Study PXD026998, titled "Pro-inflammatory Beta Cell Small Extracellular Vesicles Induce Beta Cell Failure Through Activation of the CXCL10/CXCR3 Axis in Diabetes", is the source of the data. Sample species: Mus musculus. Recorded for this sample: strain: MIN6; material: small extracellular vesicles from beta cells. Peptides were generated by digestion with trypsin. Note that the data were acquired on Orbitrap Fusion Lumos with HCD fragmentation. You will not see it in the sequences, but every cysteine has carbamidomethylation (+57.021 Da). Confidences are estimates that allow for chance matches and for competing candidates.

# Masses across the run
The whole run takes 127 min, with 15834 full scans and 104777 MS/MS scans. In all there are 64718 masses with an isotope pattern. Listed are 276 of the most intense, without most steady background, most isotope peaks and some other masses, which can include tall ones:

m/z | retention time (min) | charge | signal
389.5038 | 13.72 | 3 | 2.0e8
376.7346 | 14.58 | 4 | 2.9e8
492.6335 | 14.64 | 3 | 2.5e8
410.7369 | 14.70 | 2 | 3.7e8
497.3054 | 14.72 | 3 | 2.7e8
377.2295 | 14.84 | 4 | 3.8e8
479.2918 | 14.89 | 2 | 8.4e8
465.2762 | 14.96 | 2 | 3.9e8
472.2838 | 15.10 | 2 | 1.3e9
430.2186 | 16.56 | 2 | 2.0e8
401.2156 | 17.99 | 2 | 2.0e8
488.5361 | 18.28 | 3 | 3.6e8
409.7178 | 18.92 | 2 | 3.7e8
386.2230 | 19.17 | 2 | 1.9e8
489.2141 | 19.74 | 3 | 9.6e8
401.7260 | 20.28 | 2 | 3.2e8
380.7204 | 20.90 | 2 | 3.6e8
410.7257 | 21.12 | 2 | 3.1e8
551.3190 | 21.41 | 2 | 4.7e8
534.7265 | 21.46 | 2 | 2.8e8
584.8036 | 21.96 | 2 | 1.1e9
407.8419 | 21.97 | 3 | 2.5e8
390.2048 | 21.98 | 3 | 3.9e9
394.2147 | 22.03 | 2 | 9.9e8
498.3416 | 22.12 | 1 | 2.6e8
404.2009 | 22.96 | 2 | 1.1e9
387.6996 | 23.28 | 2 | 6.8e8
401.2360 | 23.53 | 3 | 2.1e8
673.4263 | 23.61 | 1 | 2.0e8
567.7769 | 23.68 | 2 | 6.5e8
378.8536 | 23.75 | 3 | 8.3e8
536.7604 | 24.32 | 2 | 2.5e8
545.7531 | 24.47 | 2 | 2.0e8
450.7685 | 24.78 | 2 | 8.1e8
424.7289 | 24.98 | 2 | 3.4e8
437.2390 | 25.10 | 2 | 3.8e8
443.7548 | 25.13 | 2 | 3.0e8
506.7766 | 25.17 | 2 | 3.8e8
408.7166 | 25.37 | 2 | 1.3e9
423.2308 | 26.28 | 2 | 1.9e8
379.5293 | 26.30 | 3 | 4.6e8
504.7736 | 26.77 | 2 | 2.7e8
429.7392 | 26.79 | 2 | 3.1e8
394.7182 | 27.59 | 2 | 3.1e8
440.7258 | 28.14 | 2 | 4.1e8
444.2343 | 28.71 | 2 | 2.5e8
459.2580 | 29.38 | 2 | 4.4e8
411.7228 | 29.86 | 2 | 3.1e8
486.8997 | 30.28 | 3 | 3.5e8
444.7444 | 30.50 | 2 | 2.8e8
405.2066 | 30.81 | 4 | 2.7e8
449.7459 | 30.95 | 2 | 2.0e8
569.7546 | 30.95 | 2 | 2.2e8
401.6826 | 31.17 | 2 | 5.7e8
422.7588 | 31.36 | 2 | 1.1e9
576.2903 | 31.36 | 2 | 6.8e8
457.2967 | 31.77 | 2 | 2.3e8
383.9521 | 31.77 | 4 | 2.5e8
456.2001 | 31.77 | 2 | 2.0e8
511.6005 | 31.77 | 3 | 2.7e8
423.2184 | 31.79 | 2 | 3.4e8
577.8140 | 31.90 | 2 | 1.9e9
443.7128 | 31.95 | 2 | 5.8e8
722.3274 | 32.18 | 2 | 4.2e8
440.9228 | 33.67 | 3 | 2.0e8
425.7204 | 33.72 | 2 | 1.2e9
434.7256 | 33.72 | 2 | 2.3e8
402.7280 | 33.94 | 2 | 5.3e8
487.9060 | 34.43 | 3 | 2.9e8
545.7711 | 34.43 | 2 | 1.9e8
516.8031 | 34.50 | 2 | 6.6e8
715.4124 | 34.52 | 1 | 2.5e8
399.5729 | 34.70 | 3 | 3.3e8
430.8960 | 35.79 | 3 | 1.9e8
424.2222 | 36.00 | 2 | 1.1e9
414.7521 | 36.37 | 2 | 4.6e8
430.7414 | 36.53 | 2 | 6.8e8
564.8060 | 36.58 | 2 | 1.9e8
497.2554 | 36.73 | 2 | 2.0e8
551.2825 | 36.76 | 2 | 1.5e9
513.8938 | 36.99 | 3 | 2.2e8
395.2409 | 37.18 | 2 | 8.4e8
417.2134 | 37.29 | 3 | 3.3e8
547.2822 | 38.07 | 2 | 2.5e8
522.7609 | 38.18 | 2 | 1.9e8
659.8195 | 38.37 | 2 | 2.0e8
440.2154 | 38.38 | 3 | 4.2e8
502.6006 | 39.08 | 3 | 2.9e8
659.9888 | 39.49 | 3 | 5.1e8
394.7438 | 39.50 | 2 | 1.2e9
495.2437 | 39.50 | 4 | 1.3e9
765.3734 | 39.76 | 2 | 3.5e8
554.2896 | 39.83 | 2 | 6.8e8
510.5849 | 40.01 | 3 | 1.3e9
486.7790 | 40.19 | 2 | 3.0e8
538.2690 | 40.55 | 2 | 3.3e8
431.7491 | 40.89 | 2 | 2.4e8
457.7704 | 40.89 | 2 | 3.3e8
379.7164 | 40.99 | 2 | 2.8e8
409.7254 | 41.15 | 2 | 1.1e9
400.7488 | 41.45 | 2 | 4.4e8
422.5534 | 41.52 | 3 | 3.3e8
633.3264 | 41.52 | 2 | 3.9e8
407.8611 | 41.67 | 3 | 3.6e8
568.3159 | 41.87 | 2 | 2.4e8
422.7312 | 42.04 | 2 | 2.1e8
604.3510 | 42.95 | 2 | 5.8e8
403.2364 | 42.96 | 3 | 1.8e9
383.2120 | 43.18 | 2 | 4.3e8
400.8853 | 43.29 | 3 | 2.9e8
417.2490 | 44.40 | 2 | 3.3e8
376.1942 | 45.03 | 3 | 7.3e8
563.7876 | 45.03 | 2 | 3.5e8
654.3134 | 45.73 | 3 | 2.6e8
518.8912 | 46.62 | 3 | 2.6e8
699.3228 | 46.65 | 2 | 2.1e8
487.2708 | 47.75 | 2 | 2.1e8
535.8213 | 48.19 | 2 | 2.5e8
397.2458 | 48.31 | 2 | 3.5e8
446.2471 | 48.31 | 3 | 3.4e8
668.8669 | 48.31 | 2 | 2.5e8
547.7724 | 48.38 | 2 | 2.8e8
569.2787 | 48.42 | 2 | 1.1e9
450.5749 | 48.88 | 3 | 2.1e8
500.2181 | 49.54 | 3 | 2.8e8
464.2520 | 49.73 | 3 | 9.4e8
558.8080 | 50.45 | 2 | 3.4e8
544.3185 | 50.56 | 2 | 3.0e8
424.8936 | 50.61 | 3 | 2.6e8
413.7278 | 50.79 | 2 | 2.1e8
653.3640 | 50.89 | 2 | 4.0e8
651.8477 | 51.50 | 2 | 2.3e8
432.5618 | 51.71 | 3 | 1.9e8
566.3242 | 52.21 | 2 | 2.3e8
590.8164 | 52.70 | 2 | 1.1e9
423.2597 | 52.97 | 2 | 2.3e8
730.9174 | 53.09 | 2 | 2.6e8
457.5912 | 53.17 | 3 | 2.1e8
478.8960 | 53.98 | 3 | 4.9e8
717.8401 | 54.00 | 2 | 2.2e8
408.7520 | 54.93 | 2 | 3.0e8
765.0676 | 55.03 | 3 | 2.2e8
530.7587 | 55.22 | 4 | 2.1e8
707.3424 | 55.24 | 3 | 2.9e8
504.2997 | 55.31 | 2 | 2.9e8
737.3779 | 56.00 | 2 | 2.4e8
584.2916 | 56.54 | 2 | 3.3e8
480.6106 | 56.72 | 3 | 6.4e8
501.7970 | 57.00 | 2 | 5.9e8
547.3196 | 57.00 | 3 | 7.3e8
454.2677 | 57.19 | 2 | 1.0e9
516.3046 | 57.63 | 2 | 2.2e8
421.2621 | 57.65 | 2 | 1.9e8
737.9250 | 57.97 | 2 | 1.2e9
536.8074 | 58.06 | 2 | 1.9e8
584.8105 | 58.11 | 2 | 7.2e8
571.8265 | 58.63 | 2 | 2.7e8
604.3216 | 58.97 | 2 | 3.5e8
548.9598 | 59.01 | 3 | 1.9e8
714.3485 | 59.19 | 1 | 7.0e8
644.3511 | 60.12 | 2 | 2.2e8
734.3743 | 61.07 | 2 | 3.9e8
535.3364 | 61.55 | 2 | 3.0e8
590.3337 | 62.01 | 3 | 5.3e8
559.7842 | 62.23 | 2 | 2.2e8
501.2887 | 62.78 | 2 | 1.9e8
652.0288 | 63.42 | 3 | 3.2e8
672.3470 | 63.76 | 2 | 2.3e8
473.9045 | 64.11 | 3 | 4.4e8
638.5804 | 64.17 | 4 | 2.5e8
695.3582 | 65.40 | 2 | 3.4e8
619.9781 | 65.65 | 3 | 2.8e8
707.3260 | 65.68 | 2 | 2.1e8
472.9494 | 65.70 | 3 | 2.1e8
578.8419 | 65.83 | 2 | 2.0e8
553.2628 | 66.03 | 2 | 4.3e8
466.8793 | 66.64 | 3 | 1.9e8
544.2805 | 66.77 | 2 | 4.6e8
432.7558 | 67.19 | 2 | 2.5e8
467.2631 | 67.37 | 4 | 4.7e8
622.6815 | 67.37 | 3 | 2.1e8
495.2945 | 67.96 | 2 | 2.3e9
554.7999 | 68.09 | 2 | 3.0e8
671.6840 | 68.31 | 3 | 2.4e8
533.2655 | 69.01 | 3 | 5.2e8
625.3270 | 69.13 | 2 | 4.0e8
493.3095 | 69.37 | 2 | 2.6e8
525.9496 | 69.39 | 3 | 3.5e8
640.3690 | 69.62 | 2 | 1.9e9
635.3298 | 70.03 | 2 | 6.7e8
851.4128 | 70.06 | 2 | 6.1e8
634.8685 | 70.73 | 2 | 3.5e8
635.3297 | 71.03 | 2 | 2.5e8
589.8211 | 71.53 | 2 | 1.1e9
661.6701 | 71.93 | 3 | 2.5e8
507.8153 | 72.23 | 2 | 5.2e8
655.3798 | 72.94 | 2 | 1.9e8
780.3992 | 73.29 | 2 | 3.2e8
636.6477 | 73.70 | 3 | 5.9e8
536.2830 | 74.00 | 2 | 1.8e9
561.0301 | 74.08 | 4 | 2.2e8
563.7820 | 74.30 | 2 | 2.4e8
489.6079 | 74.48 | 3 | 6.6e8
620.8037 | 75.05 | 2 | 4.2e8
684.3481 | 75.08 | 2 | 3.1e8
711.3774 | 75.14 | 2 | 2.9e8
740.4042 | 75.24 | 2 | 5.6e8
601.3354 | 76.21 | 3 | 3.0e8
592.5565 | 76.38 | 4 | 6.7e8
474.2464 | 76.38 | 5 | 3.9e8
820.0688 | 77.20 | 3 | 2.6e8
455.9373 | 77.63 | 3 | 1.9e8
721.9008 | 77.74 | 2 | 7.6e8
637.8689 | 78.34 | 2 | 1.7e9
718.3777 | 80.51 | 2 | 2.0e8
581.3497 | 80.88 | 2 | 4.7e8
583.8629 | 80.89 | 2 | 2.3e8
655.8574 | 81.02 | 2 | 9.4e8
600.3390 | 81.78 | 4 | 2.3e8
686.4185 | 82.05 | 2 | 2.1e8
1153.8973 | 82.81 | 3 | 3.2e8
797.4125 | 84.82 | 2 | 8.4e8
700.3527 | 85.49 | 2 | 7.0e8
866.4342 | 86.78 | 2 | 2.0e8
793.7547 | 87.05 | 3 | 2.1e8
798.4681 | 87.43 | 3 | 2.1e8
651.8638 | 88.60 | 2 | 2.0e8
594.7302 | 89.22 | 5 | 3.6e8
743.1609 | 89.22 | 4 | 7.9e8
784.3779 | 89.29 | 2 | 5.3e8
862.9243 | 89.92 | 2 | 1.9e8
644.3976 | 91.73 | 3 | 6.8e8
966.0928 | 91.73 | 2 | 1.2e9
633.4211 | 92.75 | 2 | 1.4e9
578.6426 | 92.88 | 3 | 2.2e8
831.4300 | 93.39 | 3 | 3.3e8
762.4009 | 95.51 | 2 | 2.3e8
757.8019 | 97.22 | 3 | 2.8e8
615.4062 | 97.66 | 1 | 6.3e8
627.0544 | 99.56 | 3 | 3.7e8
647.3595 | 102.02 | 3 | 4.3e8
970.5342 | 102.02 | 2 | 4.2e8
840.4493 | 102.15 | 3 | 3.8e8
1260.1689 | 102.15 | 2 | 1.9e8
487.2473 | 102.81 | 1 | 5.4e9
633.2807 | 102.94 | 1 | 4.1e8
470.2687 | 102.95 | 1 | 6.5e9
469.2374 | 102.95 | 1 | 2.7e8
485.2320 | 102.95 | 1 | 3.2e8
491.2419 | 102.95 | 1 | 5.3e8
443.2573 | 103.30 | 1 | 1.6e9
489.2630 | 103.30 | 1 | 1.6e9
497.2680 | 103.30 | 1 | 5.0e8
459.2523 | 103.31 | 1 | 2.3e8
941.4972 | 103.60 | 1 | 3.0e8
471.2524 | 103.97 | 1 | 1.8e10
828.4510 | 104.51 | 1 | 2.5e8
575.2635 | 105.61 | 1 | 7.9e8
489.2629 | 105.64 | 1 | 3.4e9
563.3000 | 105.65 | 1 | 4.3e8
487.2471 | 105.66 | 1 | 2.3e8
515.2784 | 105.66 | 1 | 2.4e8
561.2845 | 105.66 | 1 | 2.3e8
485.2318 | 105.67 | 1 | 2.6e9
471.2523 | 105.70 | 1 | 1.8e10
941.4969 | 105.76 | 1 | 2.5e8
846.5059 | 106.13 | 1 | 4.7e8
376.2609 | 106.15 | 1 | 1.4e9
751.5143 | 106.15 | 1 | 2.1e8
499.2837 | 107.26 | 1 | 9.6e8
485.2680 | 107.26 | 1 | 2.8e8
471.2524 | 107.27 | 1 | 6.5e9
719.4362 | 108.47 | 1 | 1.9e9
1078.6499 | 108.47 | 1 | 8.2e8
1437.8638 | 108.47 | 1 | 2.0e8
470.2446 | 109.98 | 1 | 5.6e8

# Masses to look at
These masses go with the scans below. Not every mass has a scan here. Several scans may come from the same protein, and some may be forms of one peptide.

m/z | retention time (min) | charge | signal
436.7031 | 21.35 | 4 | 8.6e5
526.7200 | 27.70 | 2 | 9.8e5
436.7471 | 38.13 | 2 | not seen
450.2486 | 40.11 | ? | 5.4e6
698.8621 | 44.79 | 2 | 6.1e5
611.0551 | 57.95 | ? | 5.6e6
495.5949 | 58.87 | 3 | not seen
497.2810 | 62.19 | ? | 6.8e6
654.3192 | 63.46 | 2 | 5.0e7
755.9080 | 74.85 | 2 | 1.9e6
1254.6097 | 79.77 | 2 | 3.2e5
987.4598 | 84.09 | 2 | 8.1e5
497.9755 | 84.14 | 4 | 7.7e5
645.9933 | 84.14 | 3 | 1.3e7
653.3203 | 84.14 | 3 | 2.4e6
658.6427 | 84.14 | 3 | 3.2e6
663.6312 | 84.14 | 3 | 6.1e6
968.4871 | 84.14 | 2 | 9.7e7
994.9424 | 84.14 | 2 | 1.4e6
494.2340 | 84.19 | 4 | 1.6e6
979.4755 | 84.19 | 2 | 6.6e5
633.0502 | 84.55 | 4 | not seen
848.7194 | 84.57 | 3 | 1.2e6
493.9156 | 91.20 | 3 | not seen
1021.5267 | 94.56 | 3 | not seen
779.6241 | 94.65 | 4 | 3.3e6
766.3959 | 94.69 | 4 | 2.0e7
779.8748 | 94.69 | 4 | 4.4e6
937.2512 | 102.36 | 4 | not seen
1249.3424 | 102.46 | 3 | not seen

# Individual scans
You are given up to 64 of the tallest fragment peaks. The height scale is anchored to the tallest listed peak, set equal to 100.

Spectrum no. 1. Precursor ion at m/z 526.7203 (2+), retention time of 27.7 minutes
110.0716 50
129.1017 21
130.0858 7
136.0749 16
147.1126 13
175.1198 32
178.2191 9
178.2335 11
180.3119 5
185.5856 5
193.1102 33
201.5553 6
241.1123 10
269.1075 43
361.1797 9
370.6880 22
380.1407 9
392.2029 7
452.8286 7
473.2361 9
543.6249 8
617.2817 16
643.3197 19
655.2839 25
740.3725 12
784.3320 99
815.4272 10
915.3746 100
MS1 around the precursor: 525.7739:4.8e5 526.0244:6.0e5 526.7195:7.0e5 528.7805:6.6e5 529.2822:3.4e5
Peptide matches:
1. HMEMYADR [99%]
From: Acetyl-CoA carboxylase 1 (Acaca, Q5SWU9)
Annotated peaks: y7 = 915.3746; y6 = 784.3320; Imm-H = 110.0716; b2 = 269.1075; y1 = 175.1198; y5 = 655.2839; Imm-Y = 136.0749; a2 = 241.1123; b3-H2O = 380.1407; y3 = 361.1797

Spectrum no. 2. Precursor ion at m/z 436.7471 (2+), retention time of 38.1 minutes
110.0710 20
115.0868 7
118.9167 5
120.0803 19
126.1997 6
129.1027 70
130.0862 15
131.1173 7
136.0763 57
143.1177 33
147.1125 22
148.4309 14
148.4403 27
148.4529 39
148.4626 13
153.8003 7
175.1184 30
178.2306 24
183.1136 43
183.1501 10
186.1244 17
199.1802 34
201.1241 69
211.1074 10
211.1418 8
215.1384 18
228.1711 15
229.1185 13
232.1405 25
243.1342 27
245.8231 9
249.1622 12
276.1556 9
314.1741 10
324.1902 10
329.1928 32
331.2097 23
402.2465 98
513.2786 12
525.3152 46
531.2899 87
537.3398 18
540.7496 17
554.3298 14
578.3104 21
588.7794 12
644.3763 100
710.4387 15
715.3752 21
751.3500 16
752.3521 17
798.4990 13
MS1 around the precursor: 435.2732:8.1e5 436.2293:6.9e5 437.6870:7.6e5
Peptide matches:
1. EVLEAVGR [99%]
From: Serine-protein kinase ATM (Atm, Q62388)
Annotated peaks: y6 = 644.3763; y4 = 402.2465; y5 = 531.2899; a2 = 201.1241; y1 = 175.1184; y2 = 232.1405; y3 = 331.2097; b2 = 229.1185; y5-H2O = 513.2786; b3-H2O = 324.1902; y6-NH3^2 = 314.1741; b2-H2O = 211.1074

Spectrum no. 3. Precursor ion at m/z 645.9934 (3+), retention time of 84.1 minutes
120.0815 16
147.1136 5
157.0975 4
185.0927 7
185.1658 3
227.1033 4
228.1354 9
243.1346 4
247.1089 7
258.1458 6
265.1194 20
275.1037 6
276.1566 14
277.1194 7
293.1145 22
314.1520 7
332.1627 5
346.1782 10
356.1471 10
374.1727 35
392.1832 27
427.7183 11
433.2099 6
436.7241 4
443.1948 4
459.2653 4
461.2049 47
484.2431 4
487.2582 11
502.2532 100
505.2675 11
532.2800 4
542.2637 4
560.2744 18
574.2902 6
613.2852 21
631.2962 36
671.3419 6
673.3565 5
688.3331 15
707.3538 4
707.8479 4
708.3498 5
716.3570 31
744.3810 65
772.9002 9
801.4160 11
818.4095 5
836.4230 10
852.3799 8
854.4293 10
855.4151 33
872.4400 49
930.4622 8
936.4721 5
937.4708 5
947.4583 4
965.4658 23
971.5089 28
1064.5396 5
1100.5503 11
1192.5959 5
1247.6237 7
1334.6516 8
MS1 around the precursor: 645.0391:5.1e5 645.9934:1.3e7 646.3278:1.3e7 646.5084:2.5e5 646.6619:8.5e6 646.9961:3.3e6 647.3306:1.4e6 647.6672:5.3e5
Peptide matches:
1. EYVLPSFEVQLEPEEK [99%]
Annotated peaks: y4 = 502.2532; y6 = 744.3810; y7 = 872.4400; int(PSFE) = 461.2049; y5 = 631.2962; b3-H2O = 374.1727; y7-NH3 = 855.4151; y12^2 = 716.3570; y8 = 971.5089; b3 = 392.1832; b8 = 965.4658; b2 = 293.1145; y5-H2O = 613.2852; a2 = 265.1194; int(PSFEV) = 560.2744; Imm-F = 120.0815; int(PSFEVQ) = 688.3331; y2 = 276.1566; y7-H2O^2 = 427.7183; b4-H2O = 487.2582; b4 = 505.2675; y9 = 1100.5503; y7-H2O = 854.4293; int(EPE) = 356.1471; b7 = 836.4230; int(VQ) = 228.1354; y13^2 = 772.9002; y11 = 1334.6516; y10 = 1247.6237; int(FE) = 277.1194; int(PS) = 185.0927; int(PSF-H2O) = 314.1520; y2-H2O = 258.1458; b6-H2O = 671.3419; b2-H2O = 275.1037; int(PSF) = 332.1627; a8 = 937.4708; b7-H2O = 818.4095; b9 = 1064.5396; y12-NH3^2 isotope = 708.3498; b10 = 1192.5959; y1 = 147.1136; y12-NH3^2 = 707.8479; y4-H2O = 484.2431; b8-H2O = 947.4583; int(EP) = 227.1033; y12-H2O^2 = 707.3538; int(LE) = 243.1346; y7^2 = 436.7241; int(PS-CO) = 157.0975; y9-NH3^2 = 542.2637

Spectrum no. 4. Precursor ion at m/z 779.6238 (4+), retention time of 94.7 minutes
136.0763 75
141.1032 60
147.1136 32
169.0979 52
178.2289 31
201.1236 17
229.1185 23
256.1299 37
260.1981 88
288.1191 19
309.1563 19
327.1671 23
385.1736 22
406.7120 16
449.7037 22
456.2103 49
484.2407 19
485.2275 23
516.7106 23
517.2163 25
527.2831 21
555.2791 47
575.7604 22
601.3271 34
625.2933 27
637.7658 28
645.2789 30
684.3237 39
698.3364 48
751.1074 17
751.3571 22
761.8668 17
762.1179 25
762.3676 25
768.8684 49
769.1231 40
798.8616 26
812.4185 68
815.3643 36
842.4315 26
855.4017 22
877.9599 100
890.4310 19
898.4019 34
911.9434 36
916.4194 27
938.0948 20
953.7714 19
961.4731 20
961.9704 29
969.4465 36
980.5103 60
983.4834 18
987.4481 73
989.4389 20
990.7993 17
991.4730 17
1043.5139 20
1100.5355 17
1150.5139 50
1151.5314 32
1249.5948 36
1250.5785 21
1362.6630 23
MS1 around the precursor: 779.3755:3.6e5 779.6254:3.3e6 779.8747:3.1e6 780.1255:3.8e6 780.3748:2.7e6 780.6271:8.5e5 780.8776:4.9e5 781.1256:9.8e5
Peptide matches: no confident match

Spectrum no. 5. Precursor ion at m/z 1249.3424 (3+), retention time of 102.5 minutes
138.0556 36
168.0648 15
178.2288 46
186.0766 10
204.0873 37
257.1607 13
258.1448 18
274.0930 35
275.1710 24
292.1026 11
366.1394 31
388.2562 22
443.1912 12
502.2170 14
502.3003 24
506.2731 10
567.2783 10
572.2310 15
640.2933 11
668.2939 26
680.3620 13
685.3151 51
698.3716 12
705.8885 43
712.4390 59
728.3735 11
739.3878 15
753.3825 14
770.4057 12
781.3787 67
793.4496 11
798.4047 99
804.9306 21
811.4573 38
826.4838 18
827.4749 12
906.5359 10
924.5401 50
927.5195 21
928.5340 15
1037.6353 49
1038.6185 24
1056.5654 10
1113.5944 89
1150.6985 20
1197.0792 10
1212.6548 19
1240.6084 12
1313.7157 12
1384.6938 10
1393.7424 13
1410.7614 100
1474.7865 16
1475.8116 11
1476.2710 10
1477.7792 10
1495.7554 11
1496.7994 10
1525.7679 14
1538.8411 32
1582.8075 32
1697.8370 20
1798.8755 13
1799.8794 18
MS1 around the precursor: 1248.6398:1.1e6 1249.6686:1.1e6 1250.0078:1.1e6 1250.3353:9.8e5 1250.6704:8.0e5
Peptide matches:
1. ANQEELLPEGSITLIILLTDGDPTVGETNPLNIQK [90%]
Annotated peaks: y13 = 1410.7614; b7 = 798.4047; y10 = 1113.5944; b7-NH3 = 781.3787; y6 = 712.4390; b6 = 685.3151; y13^2 = 705.8885; y15 = 1582.8075; b6-NH3 = 668.2939; y2 = 275.1710; y4 = 502.3003; y3 = 388.2562; y8 = 927.5195; y16 = 1697.8370; y11 = 1212.6548; y17 isotope = 1799.8794; y7 = 826.4838; y2-NH3 = 258.1448; y28^2 = 1474.7865; b5 = 572.2310; y14 = 1525.7679; y17 = 1798.8755; y2-H2O = 257.1607; y13-NH3 = 1393.7424; y12 = 1313.7157; a7 = 770.4057; b4 = 443.1912; b14 = 1495.7554; y9 = 1056.5654; b14-H2O = 1477.7792

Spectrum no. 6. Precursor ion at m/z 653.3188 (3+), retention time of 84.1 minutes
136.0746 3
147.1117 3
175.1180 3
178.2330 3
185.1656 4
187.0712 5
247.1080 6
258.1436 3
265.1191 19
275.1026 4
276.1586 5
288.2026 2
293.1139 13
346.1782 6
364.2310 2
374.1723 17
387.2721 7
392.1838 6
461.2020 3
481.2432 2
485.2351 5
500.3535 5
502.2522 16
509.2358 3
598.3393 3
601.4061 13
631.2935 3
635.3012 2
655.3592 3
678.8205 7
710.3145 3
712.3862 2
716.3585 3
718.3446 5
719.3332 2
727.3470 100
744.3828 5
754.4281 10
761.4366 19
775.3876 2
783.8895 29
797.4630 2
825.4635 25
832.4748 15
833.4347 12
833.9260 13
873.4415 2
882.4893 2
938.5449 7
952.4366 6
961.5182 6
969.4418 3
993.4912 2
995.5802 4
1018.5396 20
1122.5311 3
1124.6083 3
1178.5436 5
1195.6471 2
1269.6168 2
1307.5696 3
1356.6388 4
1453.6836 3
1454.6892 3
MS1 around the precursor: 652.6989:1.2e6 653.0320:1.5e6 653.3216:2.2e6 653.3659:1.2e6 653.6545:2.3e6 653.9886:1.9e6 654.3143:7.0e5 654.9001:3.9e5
Compared with scan 3, the neutral mass is about 21.98 Da heavier. Shared peaks include that scan's b2, b3, y1, y2, y4, y5 and y6. Moved by the same mass, divided by the ion's charge: scan 3's y9 to 1122.5311, y10 to 1269.6168, y11 to 1356.6388, y12^2 to 727.3470, y13^2 to 783.8895.
Peptide matches:
1. EYVLPSFEVQLEPEEK with a sodium ion in place of a proton (+21.982 Da) (unlocalised) [90%]
Annotated peaks: y12^2 = 727.3470; y13^2 = 783.8895; a2 = 265.1191; b3-H2O = 374.1723; y4 = 502.2522; b2 = 293.1139; y14^2 = 833.4347; y11^2 = 678.8205; b3 = 392.1838; y12-H2O^2 = 718.3446; y2 = 276.1586; y6 = 744.3828; y11 = 1356.6388; b2-H2O = 275.1026; y2-H2O = 258.1436; y9 = 1122.5311; y12 isotope = 1454.6892; y1 = 147.1117; Imm-Y = 136.0746; int(PSFE[Cation:Na]VQ) = 710.3145; b8-H2O = 969.4418; y5 = 631.2935; y12 = 1453.6836; y10 = 1269.6168; y10^2 = 635.3012; y13-NH3^2 = 775.3876

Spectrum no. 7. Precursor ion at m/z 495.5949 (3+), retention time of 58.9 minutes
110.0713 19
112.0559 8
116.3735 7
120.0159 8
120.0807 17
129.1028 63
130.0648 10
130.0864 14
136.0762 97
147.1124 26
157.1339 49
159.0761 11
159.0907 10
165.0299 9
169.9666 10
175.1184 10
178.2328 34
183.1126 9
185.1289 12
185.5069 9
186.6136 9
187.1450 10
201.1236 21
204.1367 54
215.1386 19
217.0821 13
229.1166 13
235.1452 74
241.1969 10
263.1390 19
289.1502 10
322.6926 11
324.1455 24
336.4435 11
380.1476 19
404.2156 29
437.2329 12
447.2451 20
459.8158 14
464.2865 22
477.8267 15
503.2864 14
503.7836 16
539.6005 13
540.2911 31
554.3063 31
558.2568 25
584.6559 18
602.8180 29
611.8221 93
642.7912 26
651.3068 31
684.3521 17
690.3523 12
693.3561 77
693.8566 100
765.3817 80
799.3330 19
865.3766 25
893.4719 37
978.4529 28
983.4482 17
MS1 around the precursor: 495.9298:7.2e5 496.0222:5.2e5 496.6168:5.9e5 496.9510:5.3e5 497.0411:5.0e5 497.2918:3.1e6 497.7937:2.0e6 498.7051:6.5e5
Peptide matches:
1. VYDTLKGEDFLGK [99%]
From: Serine-protein kinase ATM (Atm, Q62388)
Annotated peaks: y12^2 isotope = 693.8566; Imm-Y = 136.0762; y11^2 = 611.8221; y7 = 765.3817; y12^2 = 693.3561; a2 = 235.1452; y1-H2O = 129.1028; y2 = 204.1367; y8 = 893.4719; y10^2 = 554.3063; y11-H2O^2 = 602.8180; y1 = 147.1124; y4 = 464.2865; y8^2 = 447.2451; int(TL) = 215.1386; int(YDT) = 380.1476; b2 = 263.1390; y12-H2O^2 = 684.3521; Imm-F = 120.0807; y9^2 = 503.7836; y1-NH3 = 130.0864; int(DT) = 217.0821; y6-H2O = 690.3523; int(TL-CO) = 187.1450

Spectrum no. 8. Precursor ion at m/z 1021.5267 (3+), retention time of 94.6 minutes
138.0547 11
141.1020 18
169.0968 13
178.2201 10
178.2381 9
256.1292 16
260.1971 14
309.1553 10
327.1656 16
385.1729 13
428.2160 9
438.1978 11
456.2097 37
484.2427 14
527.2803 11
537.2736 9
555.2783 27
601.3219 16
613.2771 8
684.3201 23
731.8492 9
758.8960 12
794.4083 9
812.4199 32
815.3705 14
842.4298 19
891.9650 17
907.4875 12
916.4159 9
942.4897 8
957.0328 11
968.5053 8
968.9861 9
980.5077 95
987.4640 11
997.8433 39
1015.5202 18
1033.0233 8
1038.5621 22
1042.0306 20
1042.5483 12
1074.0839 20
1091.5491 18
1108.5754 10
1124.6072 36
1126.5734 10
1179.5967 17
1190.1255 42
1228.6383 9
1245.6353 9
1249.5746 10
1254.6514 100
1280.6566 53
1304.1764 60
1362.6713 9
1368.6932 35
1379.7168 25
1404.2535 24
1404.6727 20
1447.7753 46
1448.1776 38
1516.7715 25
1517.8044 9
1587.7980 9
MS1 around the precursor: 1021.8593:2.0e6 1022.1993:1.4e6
Peptide matches:
1. APSAEVEMTAYVILAHVTAQPAPNPEDLK [99%]
Annotated peaks: y23^2 = 1254.6514; y9 = 980.5077; y24^2 = 1304.1764; y12 = 1280.6566; y22^2 = 1190.1255; y28^3 = 997.8433; b5 = 456.2097; y21^2 = 1124.6072; y25^2 = 1368.6932; y7 = 812.4199; b6 = 555.2783; y14 = 1516.7715; y13 = 1379.7168; b7 = 684.3201; y19^2 = 1038.5621; b20^2 = 1042.0306; y20^2 = 1074.0839; b16^2 = 842.4298; a2 = 141.1020; y10-NH3 = 1091.5491; p-H2O^3 = 1015.5202; b17^2 = 891.9650; y11 = 1179.5967; b3 = 256.1292; y5 = 601.3219; b4 = 327.1656; y2 = 260.1971; b8 = 815.3705; int(PSAEV) = 484.2427; b2 = 169.0968; int(PSAE) = 385.1729; y17^2 = 907.4875; y14^2 = 758.8960; y18^2 = 957.0328; a6 = 527.2803; b10 = 987.4640; b5-H2O = 438.1978; b4-H2O = 309.1553; y10 = 1108.5754; b12 = 1249.5746; b19-H2O^2 = 968.9861; b13 = 1362.6713; b6-H2O = 537.2736; b9 = 916.4159; a5 = 428.2160; y23-H2O^2 = 1245.6353; y15 = 1587.7980; y15^2 = 794.4083; b18^2 = 942.4897; b20-H2O^2 = 1033.0233

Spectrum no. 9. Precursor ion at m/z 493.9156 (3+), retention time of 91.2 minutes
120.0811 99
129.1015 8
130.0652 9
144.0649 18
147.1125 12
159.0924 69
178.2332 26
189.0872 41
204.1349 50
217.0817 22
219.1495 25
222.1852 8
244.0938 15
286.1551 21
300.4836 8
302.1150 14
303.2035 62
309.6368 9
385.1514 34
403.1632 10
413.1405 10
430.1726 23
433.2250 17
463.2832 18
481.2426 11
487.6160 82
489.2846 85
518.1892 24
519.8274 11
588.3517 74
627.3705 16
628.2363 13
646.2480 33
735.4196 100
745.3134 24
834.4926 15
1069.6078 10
Peptide matches:
1. DTWDQVFVWVGK [99%]
Annotated peaks: y6 = 735.4196; Imm-F = 120.0811; y4 = 489.2846; y5 = 588.3517; Imm-W = 159.0924; y3 = 303.2035; y2 = 204.1349; a2 = 189.0872; b3-H2O = 385.1514; b5 = 646.2480; b6 = 745.3134; b4 = 518.1892; int(WDQ) = 430.1726; b2 = 217.0817; int(VW) = 286.1551; int(FVW) = 433.2250; int(DQ) = 244.0938; y7 = 834.4926; int(WD) = 302.1150; b5-H2O = 628.2363; y1 = 147.1125; b3 = 403.1632; y1-H2O = 129.1015

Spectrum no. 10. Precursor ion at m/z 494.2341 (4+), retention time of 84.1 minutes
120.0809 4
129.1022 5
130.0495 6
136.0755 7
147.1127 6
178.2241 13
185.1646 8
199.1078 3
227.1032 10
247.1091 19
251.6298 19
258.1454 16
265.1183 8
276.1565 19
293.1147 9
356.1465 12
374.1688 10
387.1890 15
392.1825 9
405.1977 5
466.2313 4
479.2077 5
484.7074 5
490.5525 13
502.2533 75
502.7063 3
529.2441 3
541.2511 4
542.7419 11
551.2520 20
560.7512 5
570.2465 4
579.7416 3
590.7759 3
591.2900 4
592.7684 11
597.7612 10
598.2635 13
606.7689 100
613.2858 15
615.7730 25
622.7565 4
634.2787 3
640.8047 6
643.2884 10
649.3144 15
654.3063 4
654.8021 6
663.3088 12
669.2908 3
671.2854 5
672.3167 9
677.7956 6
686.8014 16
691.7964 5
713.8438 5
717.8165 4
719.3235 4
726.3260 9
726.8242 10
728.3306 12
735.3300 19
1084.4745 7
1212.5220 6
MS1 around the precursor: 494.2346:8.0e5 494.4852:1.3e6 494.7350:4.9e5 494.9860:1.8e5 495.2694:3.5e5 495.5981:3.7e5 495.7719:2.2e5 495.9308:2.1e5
Compared with scan 3, this peptide measures about 37.95 Da heavier. Recurring here: scan 3's b2, b3, y1, y2 and y4. Shifted by that mass, divided by the ion's charge: that scan's y12^2 to 735.3300.
Peptide matches:
1. EYVLPSFEVQLEPEEK, carrying a calcium ion in place of two protons (+37.947 Da) at an undetermined site [90%]
Annotated peaks: y4 = 502.2533; y12^2 = 735.3300; y4^2 = 251.6298; y2 = 276.1565; y2-H2O = 258.1454; y11^2 = 686.8014; y5-H2O = 613.2858; y3-H2O = 387.1890; int(EPE) = 356.1465; int(EP) = 227.1032; y10^2 = 643.2884; b3-H2O = 374.1688; y12-NH3^2 = 726.8242; b3 = 392.1825; y12-H2O^2 = 726.3260; b2 = 293.1147; a2 = 265.1183; Imm-Y = 136.0755; b9-H2O = 1084.4745; b10-H2O = 1212.5220; y11-H2O^2 = 677.7956; y1 = 147.1127; y3 = 405.1977; y9-H2O^2 = 560.7512; y1-H2O = 129.1022; Imm-F = 120.0809; y10-H2O^2 = 634.2787; int(EP-CO) = 199.1078

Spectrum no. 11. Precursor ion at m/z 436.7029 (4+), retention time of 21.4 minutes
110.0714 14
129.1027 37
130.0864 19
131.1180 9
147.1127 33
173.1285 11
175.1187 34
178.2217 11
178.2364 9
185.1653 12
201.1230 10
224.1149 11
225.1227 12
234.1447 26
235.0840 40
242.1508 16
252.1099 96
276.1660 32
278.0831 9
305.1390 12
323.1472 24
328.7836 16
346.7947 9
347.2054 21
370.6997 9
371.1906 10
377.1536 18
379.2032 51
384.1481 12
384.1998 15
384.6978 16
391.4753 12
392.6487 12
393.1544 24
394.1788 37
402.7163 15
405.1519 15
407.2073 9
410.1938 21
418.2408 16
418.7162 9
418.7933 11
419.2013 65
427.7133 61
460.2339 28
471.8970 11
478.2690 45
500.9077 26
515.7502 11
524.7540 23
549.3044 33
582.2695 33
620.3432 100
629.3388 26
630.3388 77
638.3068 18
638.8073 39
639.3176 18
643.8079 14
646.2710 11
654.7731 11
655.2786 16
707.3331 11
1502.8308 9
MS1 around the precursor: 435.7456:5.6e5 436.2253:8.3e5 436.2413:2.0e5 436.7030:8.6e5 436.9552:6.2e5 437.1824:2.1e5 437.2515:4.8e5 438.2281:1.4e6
Peptide matches:
1. ENSHLDEDRTEAATR [99%]
From: Serine-protein kinase ATM (Atm, Q62388)
Annotated peaks: y11^2 = 638.8073; y1 = 175.1187; y10^2 = 582.2695; y2 = 276.1660; y8^2 = 460.2339; y13^3 = 500.9077; y9^2 = 524.7540; y3 = 347.2054; b11-NH3^2 = 655.2786; y4 = 418.2408; y7^2 = 402.7163; Imm-H = 110.0714; b11-H2O^2 = 654.7731; y12^2 = 707.3331; y12^3 = 471.8970; y9-H2O^2 = 515.7502
Likely also present: NHAAPFSK (2+, m/z 436.23): y1 = 147.1127; y2 = 234.1447; b2 = 252.1099; b3 = 323.1472; y4 = 478.2690; y5 = 549.3044; y6 = 620.3432; b6 = 638.3068

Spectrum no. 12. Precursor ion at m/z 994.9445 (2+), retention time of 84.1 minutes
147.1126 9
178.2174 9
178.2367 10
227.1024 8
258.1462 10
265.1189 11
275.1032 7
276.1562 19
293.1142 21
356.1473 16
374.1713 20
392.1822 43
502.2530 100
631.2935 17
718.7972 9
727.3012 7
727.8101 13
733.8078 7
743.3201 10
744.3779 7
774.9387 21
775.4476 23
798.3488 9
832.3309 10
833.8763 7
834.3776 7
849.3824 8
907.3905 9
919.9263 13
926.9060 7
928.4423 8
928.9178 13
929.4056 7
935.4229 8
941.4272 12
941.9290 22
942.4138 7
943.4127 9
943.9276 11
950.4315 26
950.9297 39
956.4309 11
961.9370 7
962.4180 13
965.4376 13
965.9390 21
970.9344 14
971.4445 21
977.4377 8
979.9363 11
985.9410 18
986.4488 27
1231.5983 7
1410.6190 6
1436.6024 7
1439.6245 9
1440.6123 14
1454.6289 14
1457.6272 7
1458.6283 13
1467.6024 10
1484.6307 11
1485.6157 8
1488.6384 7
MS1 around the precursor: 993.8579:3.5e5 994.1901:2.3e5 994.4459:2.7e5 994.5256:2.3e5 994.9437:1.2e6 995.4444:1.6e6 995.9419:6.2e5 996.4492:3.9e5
Relative to scan 3, the neutral mass is about 52.92 Da heavier. Recurring here: that scan's b2, b3, y1, y2, y4, y5 and y6.
Peptide matches:
1. EYVLPSFEVQLEPEEK with an iron(III) ion in place of three protons (+52.911 Da); the site is not settled [90%]
Annotated peaks: y4 = 502.2530; b3 = 392.1822; p-H2O^2 isotope = 986.4488; b2 = 293.1142; b3-H2O = 374.1713; y2 = 276.1562; p-H2O^2 = 985.9410; y5 = 631.2935; int(EPE) = 356.1473; a2 = 265.1189; y12 = 1484.6307; y2-H2O = 258.1462; y12-NH3 = 1467.6024; y1 = 147.1126; y12-H2O^2 = 733.8078; b2-H2O = 275.1032; y6 = 744.3779

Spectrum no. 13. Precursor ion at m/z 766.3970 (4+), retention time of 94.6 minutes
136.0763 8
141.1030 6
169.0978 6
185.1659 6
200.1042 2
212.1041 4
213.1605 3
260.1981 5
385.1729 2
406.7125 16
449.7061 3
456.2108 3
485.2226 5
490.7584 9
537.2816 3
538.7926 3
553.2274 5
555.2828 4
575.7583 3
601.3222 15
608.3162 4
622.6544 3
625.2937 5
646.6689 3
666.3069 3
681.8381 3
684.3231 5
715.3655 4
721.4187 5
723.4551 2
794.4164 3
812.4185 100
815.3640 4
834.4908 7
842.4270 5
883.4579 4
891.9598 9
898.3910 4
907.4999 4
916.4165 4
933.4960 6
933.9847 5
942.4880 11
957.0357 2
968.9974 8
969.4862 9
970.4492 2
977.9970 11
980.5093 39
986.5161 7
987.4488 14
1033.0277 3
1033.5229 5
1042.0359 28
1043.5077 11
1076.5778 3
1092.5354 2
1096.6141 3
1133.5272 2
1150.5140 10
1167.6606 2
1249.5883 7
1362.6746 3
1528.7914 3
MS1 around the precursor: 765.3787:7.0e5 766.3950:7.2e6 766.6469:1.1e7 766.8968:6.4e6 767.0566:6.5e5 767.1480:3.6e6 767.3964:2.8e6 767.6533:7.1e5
Same neutral mass as scan 8, at another charge and at about the same time. Shared peaks include scan 8's b20^2, y2, y5, y7, y9, y15^2, y17^2 and y18^2.
Peptide matches:
1. APSAEVEMTAYVILAHVTAQPAPNPEDLK [90%]
2. PASAEVEMTAYVILAHVTAQPAPNPEDLK [5%]
The peaks leave doubt about the order of one residue pair.
Annotated peaks (first sequence): y7 = 812.4185; y9 = 980.5093; b20^2 = 1042.0359; y7^2 = 406.7125; y5 = 601.3222; b10 = 987.4488; b19^2 = 977.9970; b18^2 = 942.4880; b11 = 1150.5140; y9^2 = 490.7584; b17^2 = 891.9598; b19-H2O^2 = 968.9974; Imm-Y = 136.0763; b12 = 1249.5883; b2 = 169.0978; a2 = 141.1030; int(VI-CO) = 185.1659; int(PNPED) = 553.2274; y2 = 260.1981; b20-NH3^2 = 1033.5229; b7 = 684.3231; b16^2 = 842.4270; b8 = 815.3640; int(PN) = 212.1041; b6 = 555.2828; y8 = 883.4579; y17^2 = 907.4999; b9 = 916.4165; y6 = 715.3655; b5 = 456.2108; int(VI) = 213.1605; b20-H2O^2 = 1033.0277; b7-H2O = 666.3069; y15^2 = 794.4164; b13 = 1362.6746; b15-H2O = 1528.7914; int(AQ) = 200.1042; int(PSAE) = 385.1729; y18^2 = 957.0357

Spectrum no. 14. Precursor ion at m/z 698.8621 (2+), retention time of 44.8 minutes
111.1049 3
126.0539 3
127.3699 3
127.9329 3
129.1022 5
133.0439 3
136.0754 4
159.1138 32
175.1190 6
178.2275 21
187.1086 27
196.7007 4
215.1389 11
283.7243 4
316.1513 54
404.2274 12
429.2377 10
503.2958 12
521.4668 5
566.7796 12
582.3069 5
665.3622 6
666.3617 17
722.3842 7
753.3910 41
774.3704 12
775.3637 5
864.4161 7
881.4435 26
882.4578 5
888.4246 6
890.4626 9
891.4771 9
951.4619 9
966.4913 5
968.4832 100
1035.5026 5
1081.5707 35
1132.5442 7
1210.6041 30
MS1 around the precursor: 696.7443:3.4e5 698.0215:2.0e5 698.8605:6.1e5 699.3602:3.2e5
Peptide matches:
1. SVEISQSYVTQR [99%]
From: Serine-protein kinase ATM (Atm, Q62388)
Annotated peaks: y8 = 968.4832; b3 = 316.1513; y6 = 753.3910; y9 = 1081.5707; a2 = 159.1138; y10 = 1210.6041; b2 = 187.1086; y7 = 881.4435; y5 = 666.3617; y3 = 404.2274; y4 = 503.2958; b4 = 429.2377; y8-NH3 = 951.4619; y7-NH3 = 864.4161; y1 = 175.1190; Imm-Y = 136.0754

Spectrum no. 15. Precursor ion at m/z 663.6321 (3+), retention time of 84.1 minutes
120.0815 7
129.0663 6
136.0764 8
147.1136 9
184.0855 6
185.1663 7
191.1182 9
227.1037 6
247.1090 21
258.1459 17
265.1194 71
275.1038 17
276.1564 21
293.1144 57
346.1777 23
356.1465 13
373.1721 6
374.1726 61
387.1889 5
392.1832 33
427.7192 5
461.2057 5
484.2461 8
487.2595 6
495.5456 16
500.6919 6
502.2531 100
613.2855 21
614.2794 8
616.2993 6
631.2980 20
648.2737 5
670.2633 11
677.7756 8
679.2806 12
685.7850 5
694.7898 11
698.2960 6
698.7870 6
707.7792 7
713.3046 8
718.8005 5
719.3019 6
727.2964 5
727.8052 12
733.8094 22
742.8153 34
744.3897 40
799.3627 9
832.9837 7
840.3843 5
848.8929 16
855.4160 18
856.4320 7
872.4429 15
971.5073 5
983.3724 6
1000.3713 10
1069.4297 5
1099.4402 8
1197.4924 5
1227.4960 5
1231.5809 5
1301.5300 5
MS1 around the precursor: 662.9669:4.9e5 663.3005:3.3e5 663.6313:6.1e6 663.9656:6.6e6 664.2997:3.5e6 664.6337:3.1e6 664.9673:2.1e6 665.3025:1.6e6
The same neutral mass as scan 12, at another charge and at about the same time. The peaks in common include that scan's b2, b3, y1, y2, y4, y5 and y6.
Peptide matches:
1. EYVLPSFEVQLEPEEK with an iron(III) ion in place of three protons (+52.911 Da) (unlocalised) [90%]
Annotated peaks: y4 = 502.2531; a2 = 265.1194; b3-H2O = 374.1726; b2 = 293.1144; y6 = 744.3897; y12^2 = 742.8153; b3 = 392.1832; y12-H2O^2 = 733.8094; y2 = 276.1564; y5-H2O = 613.2855; y5 = 631.2980; y7-NH3 = 855.4160; y2-H2O = 258.1459; b2-H2O = 275.1038; y14^2 = 848.8929; y7 = 872.4429; int(EPE) = 356.1465; b8-H2O = 1000.3713; y1 = 147.1136; y13^2 = 799.3627; y4-H2O = 484.2461; Imm-Y = 136.0764; b9-H2O = 1099.4402; y5-NH3 = 614.2794; Imm-F = 120.0815; b4-H2O = 487.2595; int(EP) = 227.1037; b10-H2O = 1227.4960; y8 = 971.5073; y3-H2O = 387.1889; y7-H2O^2 = 427.7192; y14-NH3^2 = 840.3843

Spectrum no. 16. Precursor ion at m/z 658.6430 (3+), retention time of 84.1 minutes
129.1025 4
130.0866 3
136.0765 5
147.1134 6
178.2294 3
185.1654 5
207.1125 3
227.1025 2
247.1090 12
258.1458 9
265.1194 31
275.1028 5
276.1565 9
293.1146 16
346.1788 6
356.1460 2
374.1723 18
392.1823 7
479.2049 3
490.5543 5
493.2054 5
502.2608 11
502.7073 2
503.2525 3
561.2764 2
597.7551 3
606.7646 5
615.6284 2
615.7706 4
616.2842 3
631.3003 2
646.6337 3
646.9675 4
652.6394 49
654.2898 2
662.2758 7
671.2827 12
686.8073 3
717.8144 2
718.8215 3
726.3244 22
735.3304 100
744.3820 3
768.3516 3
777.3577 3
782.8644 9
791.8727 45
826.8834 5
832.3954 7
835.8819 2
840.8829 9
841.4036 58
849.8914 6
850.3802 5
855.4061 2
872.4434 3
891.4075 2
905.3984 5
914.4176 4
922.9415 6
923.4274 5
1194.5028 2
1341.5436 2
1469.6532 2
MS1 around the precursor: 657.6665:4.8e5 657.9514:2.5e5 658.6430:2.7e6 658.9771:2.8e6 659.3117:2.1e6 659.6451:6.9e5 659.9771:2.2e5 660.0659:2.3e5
Same neutral mass as scan 10, in a different charge state and at about the same time. Recurring here: scan 10's b2, b3, y1, y2, y11^2 and y12^2.
Peptide matches:
1. EYVLPSFEVQLEPEEK plus a calcium ion in place of two protons (+37.947 Da), site not determined [90%]
Annotated peaks: y12^2 = 735.3304; y14^2 = 841.4036; p-H2O^3 = 652.6394; y13^2 = 791.8727; a2 = 265.1194; y12-H2O^2 = 726.3244; b3-H2O = 374.1723; b2 = 293.1146; y2 = 276.1565; y2-H2O = 258.1458; y13-H2O^2 = 782.8644; y14-H2O^2 = 832.3954; b3 = 392.1823; y1 = 147.1134; y15^2 = 922.9415; Imm-Y = 136.0765; b2-H2O = 275.1028; y15-NH3^2 = 914.4176; y1-H2O = 129.1025; y11^2 = 686.8073; y1-NH3 = 130.0866; y6 = 744.3820; y7 = 872.4434; y7-NH3 = 855.4061; int(EPE) = 356.1460; y14^3 = 561.2764; y12 = 1469.6532; y15^3 = 615.6284; y5 = 631.3003; int(EP) = 227.1025

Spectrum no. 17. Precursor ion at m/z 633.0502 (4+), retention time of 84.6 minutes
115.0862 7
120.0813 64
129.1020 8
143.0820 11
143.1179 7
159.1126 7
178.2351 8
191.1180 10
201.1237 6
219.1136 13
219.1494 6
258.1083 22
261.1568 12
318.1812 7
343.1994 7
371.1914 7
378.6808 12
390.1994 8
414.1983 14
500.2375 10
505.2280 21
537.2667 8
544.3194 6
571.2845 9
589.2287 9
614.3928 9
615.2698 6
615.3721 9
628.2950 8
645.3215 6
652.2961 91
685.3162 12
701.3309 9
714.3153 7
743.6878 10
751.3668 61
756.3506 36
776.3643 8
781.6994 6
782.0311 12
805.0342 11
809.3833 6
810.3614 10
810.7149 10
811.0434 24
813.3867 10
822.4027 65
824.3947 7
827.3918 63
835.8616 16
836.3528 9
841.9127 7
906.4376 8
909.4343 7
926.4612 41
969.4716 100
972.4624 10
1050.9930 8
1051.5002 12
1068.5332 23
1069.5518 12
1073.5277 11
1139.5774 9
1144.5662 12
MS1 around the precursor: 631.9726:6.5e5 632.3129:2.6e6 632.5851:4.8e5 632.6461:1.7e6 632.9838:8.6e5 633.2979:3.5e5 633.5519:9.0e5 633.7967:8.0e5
Peptide matches: not identified

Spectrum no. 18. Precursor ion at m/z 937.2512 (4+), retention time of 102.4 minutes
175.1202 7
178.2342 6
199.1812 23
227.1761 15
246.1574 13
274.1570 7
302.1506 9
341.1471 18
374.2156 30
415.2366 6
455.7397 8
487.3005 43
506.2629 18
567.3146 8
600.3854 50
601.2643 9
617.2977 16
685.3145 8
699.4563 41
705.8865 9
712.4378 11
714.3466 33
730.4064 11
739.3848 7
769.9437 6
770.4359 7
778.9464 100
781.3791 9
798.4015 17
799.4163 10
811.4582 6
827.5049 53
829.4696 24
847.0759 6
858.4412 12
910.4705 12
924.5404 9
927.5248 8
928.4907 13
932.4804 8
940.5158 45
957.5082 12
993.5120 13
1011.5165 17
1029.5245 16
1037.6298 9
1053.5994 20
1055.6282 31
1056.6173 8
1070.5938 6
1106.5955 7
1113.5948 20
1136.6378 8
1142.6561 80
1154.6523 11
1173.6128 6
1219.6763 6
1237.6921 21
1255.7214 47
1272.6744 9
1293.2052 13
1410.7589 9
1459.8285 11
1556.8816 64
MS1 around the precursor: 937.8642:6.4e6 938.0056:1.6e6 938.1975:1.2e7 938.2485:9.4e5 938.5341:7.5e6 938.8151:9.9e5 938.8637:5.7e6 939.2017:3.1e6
The same neutral mass as scan 5, at another charge and at about the same time. Recurring here: scan 5's b6, b7, y6, y8, y10, y13 and y13^2.
Peptide matches:
1. ANQEELLPEGSITLIILLTDGDPTVGETNPLNIQK [60%]
Annotated peaks: y10 = 1113.5948; b7 = 798.4015; y6 = 712.4378; y13^2 = 705.8865; b7-NH3 = 781.3791; y13 = 1410.7589; y8 = 927.5248; b6 = 685.3145

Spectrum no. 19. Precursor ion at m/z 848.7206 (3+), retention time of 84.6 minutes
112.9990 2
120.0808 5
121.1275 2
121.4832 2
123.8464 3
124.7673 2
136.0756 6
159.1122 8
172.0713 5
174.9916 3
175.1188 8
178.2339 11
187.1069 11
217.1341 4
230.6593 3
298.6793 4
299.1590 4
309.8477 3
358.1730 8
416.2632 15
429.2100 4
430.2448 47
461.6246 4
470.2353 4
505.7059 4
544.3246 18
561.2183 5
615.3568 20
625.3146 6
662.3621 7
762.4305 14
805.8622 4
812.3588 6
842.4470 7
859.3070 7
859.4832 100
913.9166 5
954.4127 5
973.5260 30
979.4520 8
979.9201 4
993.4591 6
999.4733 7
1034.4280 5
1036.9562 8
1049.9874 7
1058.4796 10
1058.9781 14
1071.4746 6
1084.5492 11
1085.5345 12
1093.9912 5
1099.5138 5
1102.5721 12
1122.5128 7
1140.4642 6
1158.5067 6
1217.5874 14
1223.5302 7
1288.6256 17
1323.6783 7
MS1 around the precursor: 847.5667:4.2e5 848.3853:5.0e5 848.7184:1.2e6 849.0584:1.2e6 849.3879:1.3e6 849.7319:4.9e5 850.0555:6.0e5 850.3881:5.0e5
Peptide matches: unassigned

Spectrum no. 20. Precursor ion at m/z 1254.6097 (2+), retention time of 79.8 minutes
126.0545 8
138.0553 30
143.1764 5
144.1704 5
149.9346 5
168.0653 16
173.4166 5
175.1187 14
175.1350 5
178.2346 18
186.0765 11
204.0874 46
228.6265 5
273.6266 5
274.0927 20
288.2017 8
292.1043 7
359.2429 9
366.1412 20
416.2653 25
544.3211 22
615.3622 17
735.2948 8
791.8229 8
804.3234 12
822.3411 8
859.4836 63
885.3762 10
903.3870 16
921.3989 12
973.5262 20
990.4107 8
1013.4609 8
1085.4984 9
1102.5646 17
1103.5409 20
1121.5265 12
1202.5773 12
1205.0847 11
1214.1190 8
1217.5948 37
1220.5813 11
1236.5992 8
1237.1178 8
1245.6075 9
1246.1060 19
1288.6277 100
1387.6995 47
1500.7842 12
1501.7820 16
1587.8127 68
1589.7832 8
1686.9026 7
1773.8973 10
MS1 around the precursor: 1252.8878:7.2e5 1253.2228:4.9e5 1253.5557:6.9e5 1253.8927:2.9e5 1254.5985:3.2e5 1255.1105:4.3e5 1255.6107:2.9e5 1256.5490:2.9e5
Peptide matches:
1. VSN[Deamidated]GAGTM[Oxidation]SVSLVADENPFAQGALR [90%]
Annotated peaks: y12 = 1288.6277; y15 = 1587.8127; y8 = 859.4836; y13 = 1387.6995; y11 = 1217.5948; y4 = 416.2653; y5 = 544.3211; y9 = 973.5262; p-NH3^2 = 1246.1060; y10 = 1102.5646; y6 = 615.3622; b10-H2O = 903.3870; y14 isotope = 1501.7820; y1 = 175.1187; b10 = 921.3989; b13-H2O = 1202.5773; y14 = 1500.7842; b12 = 1121.5265; b9-H2O = 804.3234; b13 = 1220.5813; y24^2 = 1205.0847; y17 = 1773.8973; y3 = 359.2429; p-H2O^2 = 1245.6075; b9 = 822.3411; b11-H2O = 990.4107; y2 = 288.2017; b8 = 735.2948; y16 = 1686.9026

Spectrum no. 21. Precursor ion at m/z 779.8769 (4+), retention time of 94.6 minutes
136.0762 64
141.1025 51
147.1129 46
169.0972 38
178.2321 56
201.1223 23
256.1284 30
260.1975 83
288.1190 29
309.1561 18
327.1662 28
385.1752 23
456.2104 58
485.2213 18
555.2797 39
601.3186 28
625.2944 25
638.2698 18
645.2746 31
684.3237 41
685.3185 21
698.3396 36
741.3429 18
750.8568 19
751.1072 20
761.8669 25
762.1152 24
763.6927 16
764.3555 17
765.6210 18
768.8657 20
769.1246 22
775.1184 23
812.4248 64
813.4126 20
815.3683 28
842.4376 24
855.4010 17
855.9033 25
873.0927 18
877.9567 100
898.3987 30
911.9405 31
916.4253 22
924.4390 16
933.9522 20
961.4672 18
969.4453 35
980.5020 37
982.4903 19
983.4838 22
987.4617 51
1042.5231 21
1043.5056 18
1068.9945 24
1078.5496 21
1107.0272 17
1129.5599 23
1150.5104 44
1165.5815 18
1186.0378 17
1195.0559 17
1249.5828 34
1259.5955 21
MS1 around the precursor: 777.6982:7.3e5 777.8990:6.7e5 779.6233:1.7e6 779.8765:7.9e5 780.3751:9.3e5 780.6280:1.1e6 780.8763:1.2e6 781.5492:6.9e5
Peptide matches:
1. APSAEVEM[Oxidation]TAYVILAHVTAQPAPNPEDLK with a calcium ion in place of two protons (+37.947 Da) (unlocalised) [40%]
Annotated peaks: y2 = 260.1975; Imm-Y = 136.0762; y7 = 812.4248; b5 = 456.2104; a2 = 141.1025; y1 = 147.1129; b6 = 555.2797; b2 = 169.0972; y9 = 980.5020; y6-NH3 = 698.3396; b18^2 = 969.4453; b24-H2O^2 = 1249.5828; b3 = 256.1284; int(SAE) = 288.1190; b4 = 327.1662; y5 = 601.3186; y28^4 = 762.1152; y16-NH3^2 = 842.4376; b20^2 = 1068.9945; y27^3 = 983.4838; b4-H2O = 309.1561

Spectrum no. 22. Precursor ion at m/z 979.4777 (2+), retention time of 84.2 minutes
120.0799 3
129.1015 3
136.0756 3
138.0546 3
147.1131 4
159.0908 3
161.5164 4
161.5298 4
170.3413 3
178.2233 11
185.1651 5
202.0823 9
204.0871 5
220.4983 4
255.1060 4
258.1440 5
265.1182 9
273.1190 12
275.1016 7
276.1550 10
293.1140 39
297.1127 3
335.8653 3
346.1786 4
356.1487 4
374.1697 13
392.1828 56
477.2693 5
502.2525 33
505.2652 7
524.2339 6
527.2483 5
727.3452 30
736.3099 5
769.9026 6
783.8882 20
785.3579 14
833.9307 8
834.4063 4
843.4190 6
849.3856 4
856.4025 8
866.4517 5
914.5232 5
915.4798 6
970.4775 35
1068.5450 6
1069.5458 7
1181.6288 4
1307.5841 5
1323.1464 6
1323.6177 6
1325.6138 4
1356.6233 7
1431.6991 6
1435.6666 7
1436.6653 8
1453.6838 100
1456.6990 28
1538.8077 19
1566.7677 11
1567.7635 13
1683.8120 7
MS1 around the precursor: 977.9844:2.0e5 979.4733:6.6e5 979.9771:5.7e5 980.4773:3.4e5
Peptide matches:
1. EYVLPSFEVQLEPEEK plus a sodium ion in place of a proton (+21.982 Da), site not determined [40%]
Annotated peaks: y12 = 1453.6838; b3 = 392.1828; b2 = 293.1140; p-H2O^2 = 970.4775; y4 = 502.2525; y12^2 = 727.3452; b12 = 1456.6990; y13^2 = 783.8882; y13 isotope = 1567.7635; b3-H2O = 374.1697; y13 = 1566.7677; y2 = 276.1550; a2 = 265.1182; y12-NH3 = 1436.6653; y11 = 1356.6233; y12-H2O = 1435.6666; b4 = 505.2652; b2-H2O = 275.1016; a4 = 477.2693; y2-H2O = 258.1440; y1 = 147.1131; int(EPE) = 356.1487; Imm-Y = 136.0756; y1-H2O = 129.1015; Imm-F = 120.0799

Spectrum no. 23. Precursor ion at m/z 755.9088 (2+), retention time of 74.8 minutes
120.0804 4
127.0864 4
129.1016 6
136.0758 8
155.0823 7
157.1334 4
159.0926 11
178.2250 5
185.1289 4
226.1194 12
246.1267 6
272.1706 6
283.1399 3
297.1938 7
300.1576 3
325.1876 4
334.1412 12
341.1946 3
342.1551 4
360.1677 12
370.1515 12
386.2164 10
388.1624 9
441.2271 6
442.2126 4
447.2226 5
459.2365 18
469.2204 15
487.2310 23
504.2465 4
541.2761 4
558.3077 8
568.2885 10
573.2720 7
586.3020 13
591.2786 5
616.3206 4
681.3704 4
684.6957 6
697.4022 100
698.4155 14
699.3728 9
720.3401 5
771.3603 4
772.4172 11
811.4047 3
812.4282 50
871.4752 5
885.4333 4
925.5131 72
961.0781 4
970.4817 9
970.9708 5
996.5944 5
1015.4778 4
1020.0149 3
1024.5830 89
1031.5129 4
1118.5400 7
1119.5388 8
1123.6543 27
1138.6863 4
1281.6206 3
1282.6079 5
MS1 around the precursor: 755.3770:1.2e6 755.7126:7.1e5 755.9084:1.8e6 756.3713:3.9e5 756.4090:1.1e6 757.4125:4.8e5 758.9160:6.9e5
Peptide matches:
1. GGSWVVIDPTINPR [99%]
From: Acetyl-CoA carboxylase 1 (Acaca, Q5SWU9)
Annotated peaks: y6 = 697.4022; y9 = 1024.5830; y8 = 925.5131; y7 = 812.4282; y10 = 1123.6543; b5 = 487.2310; a5 = 459.2365; b5-H2O = 469.2204; b6 = 586.3020; b4-H2O = 370.1515; a4 = 360.1677; Imm-W = 159.0926; b6-H2O = 568.2885; y3 = 386.2164; b4 = 388.1624; a6 = 558.3077; y2 = 272.1706; b7-H2O = 681.3704
Likely also present: GPAVGIDLGTTYSCVGVFQHGK (3+, m/z 755.05): b2 = 155.0823; b3 = 226.1194; b4 = 325.1876; y3 = 341.1946; y5 = 616.3206; y7 = 772.4172; y8 = 871.4752; y9 = 1031.5129; y10 = 1118.5400

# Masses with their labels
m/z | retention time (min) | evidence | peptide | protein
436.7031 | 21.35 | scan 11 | ENSHLDEDRTEAATR | Atm
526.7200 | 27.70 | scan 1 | HMEMYADR | Acaca
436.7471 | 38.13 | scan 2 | EVLEAVGR | Atm
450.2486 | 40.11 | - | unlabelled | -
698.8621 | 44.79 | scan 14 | SVEISQSYVTQR | Atm
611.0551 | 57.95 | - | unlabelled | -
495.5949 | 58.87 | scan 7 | VYDTLKGEDFLGK | Atm
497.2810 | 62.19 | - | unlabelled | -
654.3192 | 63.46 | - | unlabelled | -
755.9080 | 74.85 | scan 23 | GGSWVVIDPTINPR | Acaca
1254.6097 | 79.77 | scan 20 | VSN[Deamidated]GAGTM[Oxidation]SVSLVADENPFAQGALR | -
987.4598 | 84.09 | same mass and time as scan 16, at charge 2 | EYVLPSFEVQLEPEEK, carrying a calcium ion in place of two protons (+37.947 Da) at an undetermined site | -
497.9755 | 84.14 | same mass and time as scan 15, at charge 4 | EYVLPSFEVQLEPEEK and an iron(III) ion in place of three protons (+52.911 Da), position not fixed by the fragments | -
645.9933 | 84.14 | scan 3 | EYVLPSFEVQLEPEEK | -
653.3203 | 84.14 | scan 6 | EYVLPSFEVQLEPEEK + a sodium ion in place of a proton (+21.982 Da) (site open) | -
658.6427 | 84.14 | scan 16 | EYVLPSFEVQLEPEEK plus a calcium ion in place of two protons (+37.947 Da), site not determined | -
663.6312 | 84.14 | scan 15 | EYVLPSFEVQLEPEEK and an iron(III) ion in place of three protons (+52.911 Da), position not fixed by the fragments | -
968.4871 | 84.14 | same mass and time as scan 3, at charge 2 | EYVLPSFEVQLEPEEK | -
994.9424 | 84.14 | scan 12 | EYVLPSFEVQLEPEEK and an iron(III) ion in place of three protons (+52.911 Da), position not fixed by the fragments | -
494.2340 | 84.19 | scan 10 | EYVLPSFEVQLEPEEK with a calcium ion in place of two protons (+37.947 Da) (unlocalised) | -
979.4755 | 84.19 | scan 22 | EYVLPSFEVQLEPEEK + a sodium ion in place of a proton (+21.982 Da) (site open) (only a guess) | -
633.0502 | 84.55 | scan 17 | unlabelled | -
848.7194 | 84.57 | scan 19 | unlabelled | -
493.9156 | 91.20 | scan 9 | DTWDQVFVWVGK | -
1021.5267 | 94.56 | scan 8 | APSAEVEMTAYVILAHVTAQPAPNPEDLK | -
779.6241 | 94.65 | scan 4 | unlabelled | -
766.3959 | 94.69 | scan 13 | APSAEVEMTAYVILAHVTAQPAPNPEDLK | -
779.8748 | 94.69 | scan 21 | APSAEVEM[Oxidation]TAYVILAHVTAQPAPNPEDLK with a calcium ion in place of two protons (+37.947 Da); the site is not settled (only a guess) | -
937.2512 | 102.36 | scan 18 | ANQEELLPEGSITLIILLTDGDPTVGETNPLNIQK (uncertain) | -
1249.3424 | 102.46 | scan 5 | ANQEELLPEGSITLIILLTDGDPTVGETNPLNIQK | -

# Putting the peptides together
- Scans 1 and 23: 2 peptides of Acetyl-CoA carboxylase 1 (Acaca, Q5SWU9). These scans cover residues 2089-2110 of its 2345 residues.
- Scans 2, 7, 11 and 14: 4 peptides of Serine-protein kinase ATM (Atm, Q62388). These scans cover residues 363-374, 1321-1333, 1672-1679 and 2600-2614 of its 3066 residues.